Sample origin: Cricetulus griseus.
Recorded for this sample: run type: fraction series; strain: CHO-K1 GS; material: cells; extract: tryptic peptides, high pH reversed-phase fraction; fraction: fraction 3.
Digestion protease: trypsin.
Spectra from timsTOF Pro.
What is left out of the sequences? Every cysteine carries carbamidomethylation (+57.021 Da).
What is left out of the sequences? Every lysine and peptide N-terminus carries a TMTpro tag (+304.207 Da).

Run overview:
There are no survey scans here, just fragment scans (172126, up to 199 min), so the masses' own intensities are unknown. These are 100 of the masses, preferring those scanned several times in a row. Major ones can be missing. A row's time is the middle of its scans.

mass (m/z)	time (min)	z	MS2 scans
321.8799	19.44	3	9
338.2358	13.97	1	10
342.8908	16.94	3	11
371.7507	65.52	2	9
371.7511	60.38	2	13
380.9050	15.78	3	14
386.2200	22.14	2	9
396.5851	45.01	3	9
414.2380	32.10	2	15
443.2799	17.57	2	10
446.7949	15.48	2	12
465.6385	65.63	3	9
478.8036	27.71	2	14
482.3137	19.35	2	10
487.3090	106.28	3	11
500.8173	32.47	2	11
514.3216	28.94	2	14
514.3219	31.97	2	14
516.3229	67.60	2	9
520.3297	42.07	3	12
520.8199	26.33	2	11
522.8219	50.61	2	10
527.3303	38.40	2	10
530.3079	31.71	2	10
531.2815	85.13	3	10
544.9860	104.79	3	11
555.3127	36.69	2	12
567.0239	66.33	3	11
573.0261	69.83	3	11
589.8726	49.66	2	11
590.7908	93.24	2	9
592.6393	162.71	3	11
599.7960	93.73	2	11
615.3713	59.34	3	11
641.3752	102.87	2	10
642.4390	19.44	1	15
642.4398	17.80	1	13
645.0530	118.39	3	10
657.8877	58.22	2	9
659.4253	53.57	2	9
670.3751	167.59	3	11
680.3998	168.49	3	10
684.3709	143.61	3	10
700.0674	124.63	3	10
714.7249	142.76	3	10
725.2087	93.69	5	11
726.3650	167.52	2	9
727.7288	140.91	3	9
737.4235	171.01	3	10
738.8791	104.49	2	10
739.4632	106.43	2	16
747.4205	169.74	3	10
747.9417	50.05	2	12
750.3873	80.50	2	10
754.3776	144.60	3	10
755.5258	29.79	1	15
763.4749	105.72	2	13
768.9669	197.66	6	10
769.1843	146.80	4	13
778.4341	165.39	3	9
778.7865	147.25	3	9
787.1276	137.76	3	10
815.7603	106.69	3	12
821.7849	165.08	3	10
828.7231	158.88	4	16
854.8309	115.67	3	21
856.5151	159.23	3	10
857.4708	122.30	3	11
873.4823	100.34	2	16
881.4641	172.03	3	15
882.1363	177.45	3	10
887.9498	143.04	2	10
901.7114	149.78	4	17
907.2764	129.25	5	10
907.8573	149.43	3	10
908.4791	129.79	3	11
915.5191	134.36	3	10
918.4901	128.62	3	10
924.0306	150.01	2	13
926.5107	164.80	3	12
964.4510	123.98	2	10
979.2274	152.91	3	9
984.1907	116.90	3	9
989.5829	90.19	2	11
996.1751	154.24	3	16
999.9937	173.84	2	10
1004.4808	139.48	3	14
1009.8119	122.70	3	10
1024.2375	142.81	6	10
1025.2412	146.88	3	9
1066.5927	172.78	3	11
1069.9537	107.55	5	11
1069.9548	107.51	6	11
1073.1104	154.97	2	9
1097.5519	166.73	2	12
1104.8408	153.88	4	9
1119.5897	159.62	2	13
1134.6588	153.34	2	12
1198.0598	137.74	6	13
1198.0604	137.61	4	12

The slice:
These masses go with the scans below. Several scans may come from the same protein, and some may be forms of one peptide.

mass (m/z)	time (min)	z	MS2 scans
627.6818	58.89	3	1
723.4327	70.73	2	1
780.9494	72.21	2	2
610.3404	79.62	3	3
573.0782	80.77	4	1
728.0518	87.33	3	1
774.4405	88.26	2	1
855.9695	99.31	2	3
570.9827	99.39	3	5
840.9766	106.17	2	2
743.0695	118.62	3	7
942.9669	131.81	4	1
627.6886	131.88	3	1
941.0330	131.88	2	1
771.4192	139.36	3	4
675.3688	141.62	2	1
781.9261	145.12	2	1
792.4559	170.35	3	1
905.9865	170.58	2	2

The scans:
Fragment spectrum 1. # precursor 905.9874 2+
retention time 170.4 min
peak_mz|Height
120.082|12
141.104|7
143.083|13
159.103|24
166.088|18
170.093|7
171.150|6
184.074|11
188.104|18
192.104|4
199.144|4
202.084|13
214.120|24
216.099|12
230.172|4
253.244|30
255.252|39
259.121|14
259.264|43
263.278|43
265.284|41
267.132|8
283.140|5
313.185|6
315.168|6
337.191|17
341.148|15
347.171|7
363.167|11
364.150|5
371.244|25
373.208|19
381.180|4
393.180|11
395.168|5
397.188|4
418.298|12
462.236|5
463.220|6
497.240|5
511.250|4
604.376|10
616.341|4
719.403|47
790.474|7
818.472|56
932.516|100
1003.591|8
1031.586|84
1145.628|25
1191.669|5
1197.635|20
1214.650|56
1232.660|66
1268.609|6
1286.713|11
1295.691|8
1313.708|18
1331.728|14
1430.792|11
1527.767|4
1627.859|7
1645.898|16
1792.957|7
Assignments:
- y1, 166.09
- y2, 267.13
- y3, 381.18
- b1, 418.30
- b2, 604.38
- b3, 719.40
- b4, 818.47
- b5, 932.52
- b6, 1031.59
- b7, 1145.63
- b8, 1232.66
- b9, 1331.73
- b10, 1430.79
- b12, 1645.90
- y3-H2O, 363.17
- y3-NH3, 364.15
- y4-H2O, 462.24
- y4-NH3, 463.22
- b8-H2O, 1214.65
- b9-H2O, 1313.71
- b12-H2O, 1627.86
- a4, 790.47
- a6, 1003.59
- internal VV-CO, 171.15
- internal NT-CO, 188.10
- internal VV, 199.14
- internal NS, 202.08
- internal VN, 214.12
- internal NT, 216.10
- internal VNV, 313.19
- internal VNT, 315.17
- immonium F, 120.08
Match: IWDVNVNSVVNTF
Est. probability: 99%

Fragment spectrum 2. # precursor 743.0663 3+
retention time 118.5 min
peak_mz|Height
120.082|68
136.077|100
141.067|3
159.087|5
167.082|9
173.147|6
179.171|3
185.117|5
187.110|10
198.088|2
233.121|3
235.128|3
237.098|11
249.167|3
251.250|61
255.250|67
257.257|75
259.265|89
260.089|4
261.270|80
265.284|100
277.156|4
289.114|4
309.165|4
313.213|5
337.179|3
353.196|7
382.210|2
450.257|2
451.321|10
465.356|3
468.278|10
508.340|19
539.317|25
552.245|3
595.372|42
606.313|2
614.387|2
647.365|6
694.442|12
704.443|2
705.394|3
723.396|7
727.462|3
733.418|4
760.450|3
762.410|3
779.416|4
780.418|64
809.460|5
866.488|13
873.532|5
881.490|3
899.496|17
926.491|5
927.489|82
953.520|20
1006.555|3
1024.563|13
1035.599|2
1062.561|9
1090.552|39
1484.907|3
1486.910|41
Assignments:
- y1, 451.32
- y2, 508.34
- y3, 595.37
- y4, 694.44
- y5, 809.46
- y6, 866.49
- y7, 953.52
- y8, 1024.56
- b1, 468.28
- b2, 539.32
- b4, 723.40
- b5, 780.42
- b6, 927.49
- b7, 1090.55
- y8-H2O, 1006.56
- b4-H2O, 705.39
- b5-H2O, 762.41
- a6, 899.50
- a7, 1062.56
- internal SGD, 260.09
- internal YI, 277.16
- internal PSGFY, 552.25
- immonium F, 120.08
- immonium Y, 136.08
Match: YAPSGFYIASGDVSGK
Est. probability: 99%

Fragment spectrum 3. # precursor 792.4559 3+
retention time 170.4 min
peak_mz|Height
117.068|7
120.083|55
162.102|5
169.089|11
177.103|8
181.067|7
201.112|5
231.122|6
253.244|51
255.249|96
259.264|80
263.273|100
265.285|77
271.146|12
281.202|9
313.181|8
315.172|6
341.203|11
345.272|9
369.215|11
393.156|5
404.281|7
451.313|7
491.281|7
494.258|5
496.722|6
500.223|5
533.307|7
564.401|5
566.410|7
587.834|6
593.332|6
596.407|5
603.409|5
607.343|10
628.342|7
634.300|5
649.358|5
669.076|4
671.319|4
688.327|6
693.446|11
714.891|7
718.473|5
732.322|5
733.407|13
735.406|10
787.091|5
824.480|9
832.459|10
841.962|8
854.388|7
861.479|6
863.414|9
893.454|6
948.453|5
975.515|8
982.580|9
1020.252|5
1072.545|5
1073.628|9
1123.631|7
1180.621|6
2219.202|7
Assignments:
- y1, 451.31
- y2, 564.40
- y3, 693.45
- y4, 824.48
- y7, 1123.63
- b1, 404.28
- b4, 735.41
- b5, 832.46
Match: VMAEPIPLPADLMELK
Est. probability: 90%

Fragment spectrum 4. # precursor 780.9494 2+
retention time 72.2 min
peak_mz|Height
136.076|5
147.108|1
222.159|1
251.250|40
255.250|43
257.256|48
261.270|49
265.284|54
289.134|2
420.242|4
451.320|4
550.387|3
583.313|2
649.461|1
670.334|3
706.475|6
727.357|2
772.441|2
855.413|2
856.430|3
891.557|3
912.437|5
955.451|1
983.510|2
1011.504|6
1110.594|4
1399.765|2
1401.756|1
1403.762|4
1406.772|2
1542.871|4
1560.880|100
Assignments:
- y1, 451.32
- y2, 550.39
- y3, 649.46
- y4, 706.48
- y6, 891.56
- b1, 420.24
- b2, 583.31
- b3, 670.33
- b4, 727.36
- b5, 855.41
- b6, 912.44
- b7, 1011.50
- a7, 983.51
- prec-NH3^2, 772.44
- prec, 1560.88
- immonium Y, 136.08
Match: DYSGQGVVK
Est. probability: 90%

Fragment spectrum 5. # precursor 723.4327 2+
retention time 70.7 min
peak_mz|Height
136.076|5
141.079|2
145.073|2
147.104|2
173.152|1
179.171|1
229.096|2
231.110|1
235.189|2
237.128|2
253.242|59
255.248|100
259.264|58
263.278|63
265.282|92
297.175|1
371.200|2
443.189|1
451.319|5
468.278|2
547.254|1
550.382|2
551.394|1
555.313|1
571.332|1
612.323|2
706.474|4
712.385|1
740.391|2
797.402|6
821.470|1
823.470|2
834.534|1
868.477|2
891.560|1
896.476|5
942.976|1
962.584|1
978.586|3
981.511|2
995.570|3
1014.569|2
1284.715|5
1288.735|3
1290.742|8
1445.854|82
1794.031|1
Relative to scan 4, the neutral mass is about 115.03 Da lighter. Shared peaks include scan 4's y1, y2, y4 and y6. Shifted by that mass: that scan's b2 to 468.28 (b1 here), b3 to 555.31 (b2 here), b4 to 612.32 (b3 here), b5 to 740.39 (b4 here), b6 to 797.40 (b5 here).
Assignments:
- y1, 451.32
- y2, 550.38
- y4, 706.47
- y5, 834.53
- y6, 891.56
- y7, 978.59
- b1, 468.28
- b2, 555.31
- b3, 612.32
- b4, 740.39
- b5, 797.40
- b6, 896.48
- a6, 868.48
- prec, 1445.85
- immonium Y, 136.08
Match: YSGQGVVK
Est. probability: 90%

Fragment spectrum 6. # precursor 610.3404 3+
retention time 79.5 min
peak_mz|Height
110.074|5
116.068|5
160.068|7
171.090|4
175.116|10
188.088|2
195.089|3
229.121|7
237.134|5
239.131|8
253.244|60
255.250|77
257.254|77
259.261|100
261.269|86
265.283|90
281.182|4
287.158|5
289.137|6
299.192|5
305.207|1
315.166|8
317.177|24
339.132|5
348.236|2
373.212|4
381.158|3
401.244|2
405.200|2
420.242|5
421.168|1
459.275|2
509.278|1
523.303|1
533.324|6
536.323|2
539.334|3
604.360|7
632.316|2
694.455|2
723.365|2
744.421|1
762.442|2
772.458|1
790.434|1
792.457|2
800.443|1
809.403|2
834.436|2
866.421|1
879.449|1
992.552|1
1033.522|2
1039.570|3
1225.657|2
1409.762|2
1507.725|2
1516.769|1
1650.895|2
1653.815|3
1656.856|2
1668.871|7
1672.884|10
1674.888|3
Assignments:
- y1, 175.12
- y3, 694.46
- y6, 1039.57
- y7, 1225.66
- y9, 1409.76
- b1, 420.24
- b2, 533.32
- b3, 604.36
- b4, 790.43
- y4-NH3, 792.46
- a4, 762.44
Match: DIAWTEDSKR
Est. probability: 90%

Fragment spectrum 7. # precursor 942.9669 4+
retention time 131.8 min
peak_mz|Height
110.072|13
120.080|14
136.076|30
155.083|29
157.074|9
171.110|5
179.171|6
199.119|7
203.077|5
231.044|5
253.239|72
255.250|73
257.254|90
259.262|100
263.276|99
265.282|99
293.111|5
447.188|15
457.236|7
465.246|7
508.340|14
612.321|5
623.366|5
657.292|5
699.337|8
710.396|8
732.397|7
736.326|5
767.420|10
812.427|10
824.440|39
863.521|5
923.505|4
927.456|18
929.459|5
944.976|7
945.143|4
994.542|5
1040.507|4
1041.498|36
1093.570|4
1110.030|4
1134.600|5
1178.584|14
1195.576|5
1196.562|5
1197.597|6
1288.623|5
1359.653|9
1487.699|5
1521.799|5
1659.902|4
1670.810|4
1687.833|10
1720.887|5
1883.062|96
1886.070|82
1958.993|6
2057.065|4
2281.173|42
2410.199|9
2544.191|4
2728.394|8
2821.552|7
Assignments:
- y2, 508.34
- y3, 623.37
- y4, 710.40
- y5, 767.42
- y6, 824.44
- y7, 923.51
- y8, 994.54
- y15, 1687.83
- y17^2, 929.46
- y25, 2728.39
- b1, 465.25
- b2, 612.32
- b3, 699.34
- b4, 812.43
- b5, 927.46
- b6, 1041.50
- b8, 1195.58
- b10, 1487.70
- b17^2, 1110.03
- y15-NH3, 1670.81
- y22-NH3^2, 1197.60
- b19-NH3^2, 1178.58
- internal PGYE, 447.19
- immonium H, 110.07
- immonium F, 120.08
- immonium Y, 136.08
Match: CFSIDNPGYEPEVVAVHPGGDMVAVGGSDGK
Est. probability: 99%

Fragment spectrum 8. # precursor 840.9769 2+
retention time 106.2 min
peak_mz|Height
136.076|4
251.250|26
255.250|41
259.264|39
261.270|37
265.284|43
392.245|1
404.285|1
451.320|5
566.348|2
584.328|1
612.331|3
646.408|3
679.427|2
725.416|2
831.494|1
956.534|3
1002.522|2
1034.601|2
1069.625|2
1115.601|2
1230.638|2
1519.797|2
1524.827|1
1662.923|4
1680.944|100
Assignments:
- y1, 451.32
- y2, 566.35
- y3, 679.43
- y5, 956.53
- y6, 1069.63
- b1, 392.25
- b3, 612.33
- b4, 725.42
- b6, 1002.52
- b7, 1115.60
- b8, 1230.64
- a3, 584.33
- prec, 1680.94
- immonium Y, 136.08
Match: SGYINYLDK
Est. probability: 90%

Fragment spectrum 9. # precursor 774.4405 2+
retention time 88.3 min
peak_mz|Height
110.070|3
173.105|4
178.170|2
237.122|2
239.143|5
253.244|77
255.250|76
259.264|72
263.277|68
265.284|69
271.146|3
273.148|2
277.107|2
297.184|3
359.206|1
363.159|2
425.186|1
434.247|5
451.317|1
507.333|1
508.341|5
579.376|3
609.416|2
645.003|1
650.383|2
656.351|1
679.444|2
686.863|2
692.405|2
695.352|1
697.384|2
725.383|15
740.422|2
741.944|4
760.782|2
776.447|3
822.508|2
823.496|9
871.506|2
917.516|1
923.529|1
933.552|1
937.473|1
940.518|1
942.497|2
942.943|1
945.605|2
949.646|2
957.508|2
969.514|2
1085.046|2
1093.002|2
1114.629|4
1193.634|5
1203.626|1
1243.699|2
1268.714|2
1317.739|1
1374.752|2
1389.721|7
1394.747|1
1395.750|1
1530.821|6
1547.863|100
Assignments:
- y1, 451.32
- y2, 508.34
- y3, 579.38
- y5, 823.50
- y7, 1114.63
- b3, 725.38
- b5, 969.51
- a3, 697.38
- prec, 1547.86
Match: EYQPFAGK
Est. probability: 60%

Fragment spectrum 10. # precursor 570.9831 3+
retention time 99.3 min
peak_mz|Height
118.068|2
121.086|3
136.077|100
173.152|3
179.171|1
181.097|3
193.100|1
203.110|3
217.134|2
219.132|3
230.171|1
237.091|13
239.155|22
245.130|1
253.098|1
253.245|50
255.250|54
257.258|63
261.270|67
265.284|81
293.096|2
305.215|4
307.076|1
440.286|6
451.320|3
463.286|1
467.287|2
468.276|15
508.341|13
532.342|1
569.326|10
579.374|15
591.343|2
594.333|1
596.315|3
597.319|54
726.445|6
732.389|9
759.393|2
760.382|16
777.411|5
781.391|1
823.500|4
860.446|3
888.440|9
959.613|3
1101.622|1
Assignments:
- y1, 451.32
- y2, 508.34
- y3, 579.37
- y4, 726.45
- y5, 823.50
- b1, 468.28
- b2, 597.32
- b3, 760.38
- b4, 888.44
- a1, 440.29
- a2, 569.33
- a3, 732.39
- a4, 860.45
- immonium Y, 136.08
- tag ion, 305.22
Match: YEYQPFAGK
Est. probability: 99%

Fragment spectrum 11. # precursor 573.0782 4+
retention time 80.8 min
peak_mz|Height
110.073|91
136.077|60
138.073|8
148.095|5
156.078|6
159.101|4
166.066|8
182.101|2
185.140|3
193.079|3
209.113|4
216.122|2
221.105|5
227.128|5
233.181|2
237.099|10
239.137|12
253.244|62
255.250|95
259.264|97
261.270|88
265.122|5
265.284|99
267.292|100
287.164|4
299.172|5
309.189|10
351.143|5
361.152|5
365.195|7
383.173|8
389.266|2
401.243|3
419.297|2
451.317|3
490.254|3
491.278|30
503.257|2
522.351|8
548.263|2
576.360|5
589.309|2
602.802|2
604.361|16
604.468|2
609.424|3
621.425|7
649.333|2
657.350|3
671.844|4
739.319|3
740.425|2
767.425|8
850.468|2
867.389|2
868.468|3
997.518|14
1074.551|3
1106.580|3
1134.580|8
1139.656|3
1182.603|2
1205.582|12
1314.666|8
Assignments:
- y1, 451.32
- y2, 522.35
- y3, 621.43
- b2, 491.28
- b3, 604.36
- b4, 767.43
- b5, 868.47
- b6, 997.52
- b7, 1134.58
- b9^2, 671.84
- b5-H2O, 850.47
- a3, 576.36
- a7, 1106.58
- internal HQV, 365.20
- immonium H, 110.07
- immonium Y, 136.08
Match: ADIYTEHAHQVVVAK
Est. probability: 95%

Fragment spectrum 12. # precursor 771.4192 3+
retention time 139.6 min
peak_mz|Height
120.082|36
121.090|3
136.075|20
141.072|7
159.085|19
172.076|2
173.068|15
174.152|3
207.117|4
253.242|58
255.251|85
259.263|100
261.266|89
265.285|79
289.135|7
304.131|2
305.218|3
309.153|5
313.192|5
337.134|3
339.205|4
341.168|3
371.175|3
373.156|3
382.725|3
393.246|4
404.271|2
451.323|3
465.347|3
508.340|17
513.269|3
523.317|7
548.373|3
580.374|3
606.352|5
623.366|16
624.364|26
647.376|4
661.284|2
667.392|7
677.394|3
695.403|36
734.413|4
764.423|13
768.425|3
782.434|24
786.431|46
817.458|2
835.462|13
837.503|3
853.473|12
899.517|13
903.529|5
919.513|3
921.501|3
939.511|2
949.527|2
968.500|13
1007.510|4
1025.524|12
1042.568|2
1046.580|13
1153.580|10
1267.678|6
Assignments:
- y1, 451.32
- y2, 508.34
- y3, 623.37
- y4, 786.43
- y5, 899.52
- y6, 1046.58
- b2, 523.32
- b3, 624.36
- b4, 695.40
- b5, 782.43
- b6, 853.47
- b7, 968.50
- b8, 1025.52
- b9, 1153.58
- y4-H2O, 768.43
- b3-H2O, 606.35
- b4-H2O, 677.39
- b5-H2O, 764.42
- b6-H2O, 835.46
- b8-H2O, 1007.51
- immonium F, 120.08
- immonium Y, 136.08
Match: FATASADGQIFIYDGK
Est. probability: 99%

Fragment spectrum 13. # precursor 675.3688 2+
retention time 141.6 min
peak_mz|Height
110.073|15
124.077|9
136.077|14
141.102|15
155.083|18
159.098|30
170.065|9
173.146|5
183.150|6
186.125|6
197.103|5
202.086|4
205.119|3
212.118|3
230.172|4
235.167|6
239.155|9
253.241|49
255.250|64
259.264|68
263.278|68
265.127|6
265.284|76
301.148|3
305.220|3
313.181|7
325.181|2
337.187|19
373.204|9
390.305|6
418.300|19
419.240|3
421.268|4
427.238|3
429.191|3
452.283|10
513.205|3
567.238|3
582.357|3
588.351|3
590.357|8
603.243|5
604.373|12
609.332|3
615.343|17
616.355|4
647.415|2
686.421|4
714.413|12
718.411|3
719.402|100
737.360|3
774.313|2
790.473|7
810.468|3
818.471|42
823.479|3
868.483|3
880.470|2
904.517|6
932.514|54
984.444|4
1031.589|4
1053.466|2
Relative to scan 1, this peptide measures about 461.24 Da lighter. The peaks in common include that scan's b1, b2, b3, b4, b5 and b6.
Assignments:
- y2, 205.12
- b1, 418.30
- b2, 604.37
- b3, 719.40
- b4, 818.47
- b5, 932.51
- b6, 1031.59
- y3-H2O, 301.15
- a1, 390.31
- a4, 790.47
- a5, 904.52
Match: IWDVNVNSV
Est. probability: 99%

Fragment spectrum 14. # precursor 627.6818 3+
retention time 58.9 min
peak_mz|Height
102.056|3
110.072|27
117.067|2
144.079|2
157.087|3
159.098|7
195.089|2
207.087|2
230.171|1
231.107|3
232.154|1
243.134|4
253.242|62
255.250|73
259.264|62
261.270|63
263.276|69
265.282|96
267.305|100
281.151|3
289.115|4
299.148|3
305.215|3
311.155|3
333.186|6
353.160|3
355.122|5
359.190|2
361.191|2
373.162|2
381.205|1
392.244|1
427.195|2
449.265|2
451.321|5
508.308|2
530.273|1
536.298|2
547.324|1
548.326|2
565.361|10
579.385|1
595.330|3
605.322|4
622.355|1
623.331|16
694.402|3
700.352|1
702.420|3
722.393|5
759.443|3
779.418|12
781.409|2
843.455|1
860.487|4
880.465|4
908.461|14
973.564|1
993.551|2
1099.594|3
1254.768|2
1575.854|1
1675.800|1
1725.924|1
Assignments:
- y1, 451.32
- y2, 565.36
- y3, 702.42
- y4, 759.44
- y5, 860.49
- y6, 973.56
- b1, 392.24
- b2, 449.27
- b3, 536.30
- b4, 623.33
- b5, 722.39
- b6, 779.42
- b7, 908.46
- y2-NH3, 548.33
- y5-NH3, 843.46
- b4-H2O, 605.32
- a3, 508.31
- a5, 694.40
- a7, 880.47
- immonium E, 102.06
- immonium H, 110.07
- tag ion, 305.22
Match: SGSSVGEITGHNK
Est. probability: 99%

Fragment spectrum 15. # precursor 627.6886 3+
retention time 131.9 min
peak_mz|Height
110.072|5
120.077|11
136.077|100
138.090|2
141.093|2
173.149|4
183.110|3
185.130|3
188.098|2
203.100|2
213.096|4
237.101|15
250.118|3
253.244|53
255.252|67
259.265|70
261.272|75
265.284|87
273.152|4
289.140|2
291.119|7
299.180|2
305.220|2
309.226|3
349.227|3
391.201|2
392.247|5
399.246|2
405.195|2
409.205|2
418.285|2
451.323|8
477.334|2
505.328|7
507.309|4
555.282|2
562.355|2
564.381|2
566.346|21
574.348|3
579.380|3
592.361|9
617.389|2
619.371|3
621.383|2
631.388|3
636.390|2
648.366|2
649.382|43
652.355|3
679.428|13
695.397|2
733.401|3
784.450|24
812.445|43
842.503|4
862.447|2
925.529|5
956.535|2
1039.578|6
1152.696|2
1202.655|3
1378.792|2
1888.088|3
Against scan 8, the neutral mass is about 200.10 Da heavier. Recurring here: scan 8's b1, y1, y2, y3 and y5. Shifted by that mass: that scan's b3 to 812.45 (b5 here), b4 to 925.53 (b6 here).
Assignments:
- y1, 451.32
- y2, 566.35
- y3, 679.43
- y4, 842.50
- y5, 956.54
- b1, 392.25
- b2, 505.33
- b3, 592.36
- b4, 649.38
- b5, 812.45
- b6, 925.53
- b7, 1039.58
- b3-H2O, 574.35
- a2, 477.33
- a4, 621.38
- a5, 784.45
- immonium Y, 136.08
Match: SLSGYINYLDK
Est. probability: 99%

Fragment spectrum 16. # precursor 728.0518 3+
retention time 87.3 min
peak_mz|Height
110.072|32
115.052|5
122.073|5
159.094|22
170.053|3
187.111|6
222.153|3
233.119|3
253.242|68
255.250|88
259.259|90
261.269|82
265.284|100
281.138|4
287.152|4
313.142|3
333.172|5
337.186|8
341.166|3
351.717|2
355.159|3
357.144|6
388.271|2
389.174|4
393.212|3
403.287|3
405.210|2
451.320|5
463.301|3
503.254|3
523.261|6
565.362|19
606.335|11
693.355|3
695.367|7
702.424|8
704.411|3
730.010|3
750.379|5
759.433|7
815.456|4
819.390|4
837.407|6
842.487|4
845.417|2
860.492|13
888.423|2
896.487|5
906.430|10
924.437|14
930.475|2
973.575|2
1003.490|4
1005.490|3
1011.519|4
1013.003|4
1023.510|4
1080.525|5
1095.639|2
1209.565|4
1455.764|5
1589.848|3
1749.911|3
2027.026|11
Compared with scan 14, this peptide measures about 301.11 Da heavier. Recurring here: scan 14's y1, y2, y3, y4, y5 and y6. Shifted by that mass: scan 14's b1 to 693.36 (b3 here), b2 to 750.38 (b4 here), b3 to 837.41 (b5 here), b4 to 924.44 (b6 here), b5 to 1023.51 (b7 here).
Assignments:
- y1, 451.32
- y2, 565.36
- y3, 702.42
- y3^2, 351.72
- y4, 759.43
- y5, 860.49
- y6, 973.58
- b3, 693.36
- b4, 750.38
- b5, 837.41
- b6, 924.44
- b7, 1023.51
- b8, 1080.53
- b9, 1209.57
- y5-H2O, 842.49
- b5-H2O, 819.39
- b6-H2O, 906.43
- b7-H2O, 1005.49
- a1, 463.30
- immonium H, 110.07
- immonium W, 159.09
Match: WDSGSSVGEITGHNK
Est. probability: 99%

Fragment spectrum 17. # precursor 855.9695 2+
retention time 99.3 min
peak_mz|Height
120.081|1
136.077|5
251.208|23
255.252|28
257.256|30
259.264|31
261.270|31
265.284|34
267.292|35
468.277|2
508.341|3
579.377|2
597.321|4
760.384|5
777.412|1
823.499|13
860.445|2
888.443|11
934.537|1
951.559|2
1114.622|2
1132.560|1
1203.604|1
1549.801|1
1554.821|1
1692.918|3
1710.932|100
The same neutral mass as scan 10, at another charge and at about the same time. The peaks in common include that scan's b1, b2, b3, b4, y2, y3 and y5.
Assignments:
- y2, 508.34
- y3, 579.38
- y5, 823.50
- y6, 951.56
- y7, 1114.62
- b1, 468.28
- b2, 597.32
- b3, 760.38
- b4, 888.44
- b6, 1132.56
- b7, 1203.60
- y6-NH3, 934.54
- a4, 860.45
- prec, 1710.93
- immonium F, 120.08
- immonium Y, 136.08
Match: YEYQPFAGK
Est. probability: 90%

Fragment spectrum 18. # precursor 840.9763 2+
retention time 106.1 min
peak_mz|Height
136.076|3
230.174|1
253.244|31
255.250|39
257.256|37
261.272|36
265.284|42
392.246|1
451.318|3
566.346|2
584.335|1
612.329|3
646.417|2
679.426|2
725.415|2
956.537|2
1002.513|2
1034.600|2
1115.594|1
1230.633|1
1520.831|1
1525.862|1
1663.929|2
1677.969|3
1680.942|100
The same precursor as scan 8 and at about the same time. Shared peaks include scan 8's b4, b6, b7, b8, y1, y2, y3 and y5.
Assignments:
- y1, 451.32
- y2, 566.35
- y3, 679.43
- y5, 956.54
- b1, 392.25
- b3, 612.33
- b4, 725.42
- b6, 1002.51
- b7, 1115.59
- b8, 1230.63
- a3, 584.34
- prec, 1680.94
- immonium Y, 136.08
Match: SGYINYLDK
Est. probability: 90%

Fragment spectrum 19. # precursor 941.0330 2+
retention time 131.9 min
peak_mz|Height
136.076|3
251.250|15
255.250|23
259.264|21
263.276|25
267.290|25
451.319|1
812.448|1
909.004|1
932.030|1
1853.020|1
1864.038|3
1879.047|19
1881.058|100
Assignments:
- y1, 451.32
- b5, 812.45
- prec-H2O^2, 932.03
- prec, 1881.06
- immonium Y, 136.08
Match: SLSGYINYLDK
Est. probability: 60%

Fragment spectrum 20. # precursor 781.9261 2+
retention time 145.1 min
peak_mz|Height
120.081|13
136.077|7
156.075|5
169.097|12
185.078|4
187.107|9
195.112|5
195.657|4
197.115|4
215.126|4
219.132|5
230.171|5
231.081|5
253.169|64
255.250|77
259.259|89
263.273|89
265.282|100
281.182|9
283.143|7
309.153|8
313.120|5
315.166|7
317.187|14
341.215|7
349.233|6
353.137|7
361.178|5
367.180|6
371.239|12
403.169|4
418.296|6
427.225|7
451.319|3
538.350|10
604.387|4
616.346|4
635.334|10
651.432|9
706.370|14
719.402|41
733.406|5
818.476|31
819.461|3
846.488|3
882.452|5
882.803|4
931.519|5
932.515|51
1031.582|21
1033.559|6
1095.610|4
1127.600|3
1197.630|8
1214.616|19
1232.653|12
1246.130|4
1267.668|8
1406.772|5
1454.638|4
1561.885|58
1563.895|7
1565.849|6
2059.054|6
Against scan 13, the neutral mass is about 213.11 Da heavier. Shared peaks include that scan's b1, b2, b3, b4, b5 and b6.
Assignments:
- b1, 418.30
- b2, 604.39
- b3, 719.40
- b4, 818.48
- b5, 932.52
- b6, 1031.58
- b8, 1232.65
- b7-H2O, 1127.60
Match: IWDVNVNSVVN
Est. probability: 99%

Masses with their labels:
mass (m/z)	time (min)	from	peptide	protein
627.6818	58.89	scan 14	SGSSVGEITGHNK	Wdr1
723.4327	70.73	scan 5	YSGQGVVK	Wdr1
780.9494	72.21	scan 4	DYSGQGVVK	Wdr1
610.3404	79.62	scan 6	DIAWTEDSKR	Wdr1
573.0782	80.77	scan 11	ADIYTEHAHQVVVAK	Wdr1
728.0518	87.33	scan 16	WDSGSSVGEITGHNK	Wdr1
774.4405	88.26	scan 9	EYQPFAGK (uncertain)	Wdr1, if the peptide is right
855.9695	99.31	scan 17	YEYQPFAGK	Wdr1
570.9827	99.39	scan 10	YEYQPFAGK	Wdr1
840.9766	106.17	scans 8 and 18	SGYINYLDK	Wdr1
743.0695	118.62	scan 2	YAPSGFYIASGDVSGK	Wdr1
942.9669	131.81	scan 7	CFSIDNPGYEPEVVAVHPGGDMVAVGGSDGK	Wdr1
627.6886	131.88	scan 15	SLSGYINYLDK	Wdr1
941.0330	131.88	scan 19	SLSGYINYLDK (uncertain)	Wdr1, if the peptide is right
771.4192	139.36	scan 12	FATASADGQIFIYDGK	Wdr1
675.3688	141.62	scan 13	IWDVNVNSV	Wdr1
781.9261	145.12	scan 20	IWDVNVNSVVN	Wdr1
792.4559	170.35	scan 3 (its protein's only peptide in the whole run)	VMAEPIPLPADLMELK	SURF1-like protein (A0A3L7HDJ2) (rests on one peptide)
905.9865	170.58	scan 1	IWDVNVNSVVNTF	Wdr1

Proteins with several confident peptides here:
- Scans 1, 2, 4, 5, 6, 7, 8, 10, 11, 12, 13, 14, 15, 16, 17, 18 and 20: 15 peptides of WD repeat-containing protein 1 (Wdr1, A0A9J7EYX9). These scans cover residues 51-81, 96-104, 107-116, 133-147, 204-219, 260-272, 296-306, 397-405 and 438-468 of its 606 residues. Scans 9 and 19 may belong here too.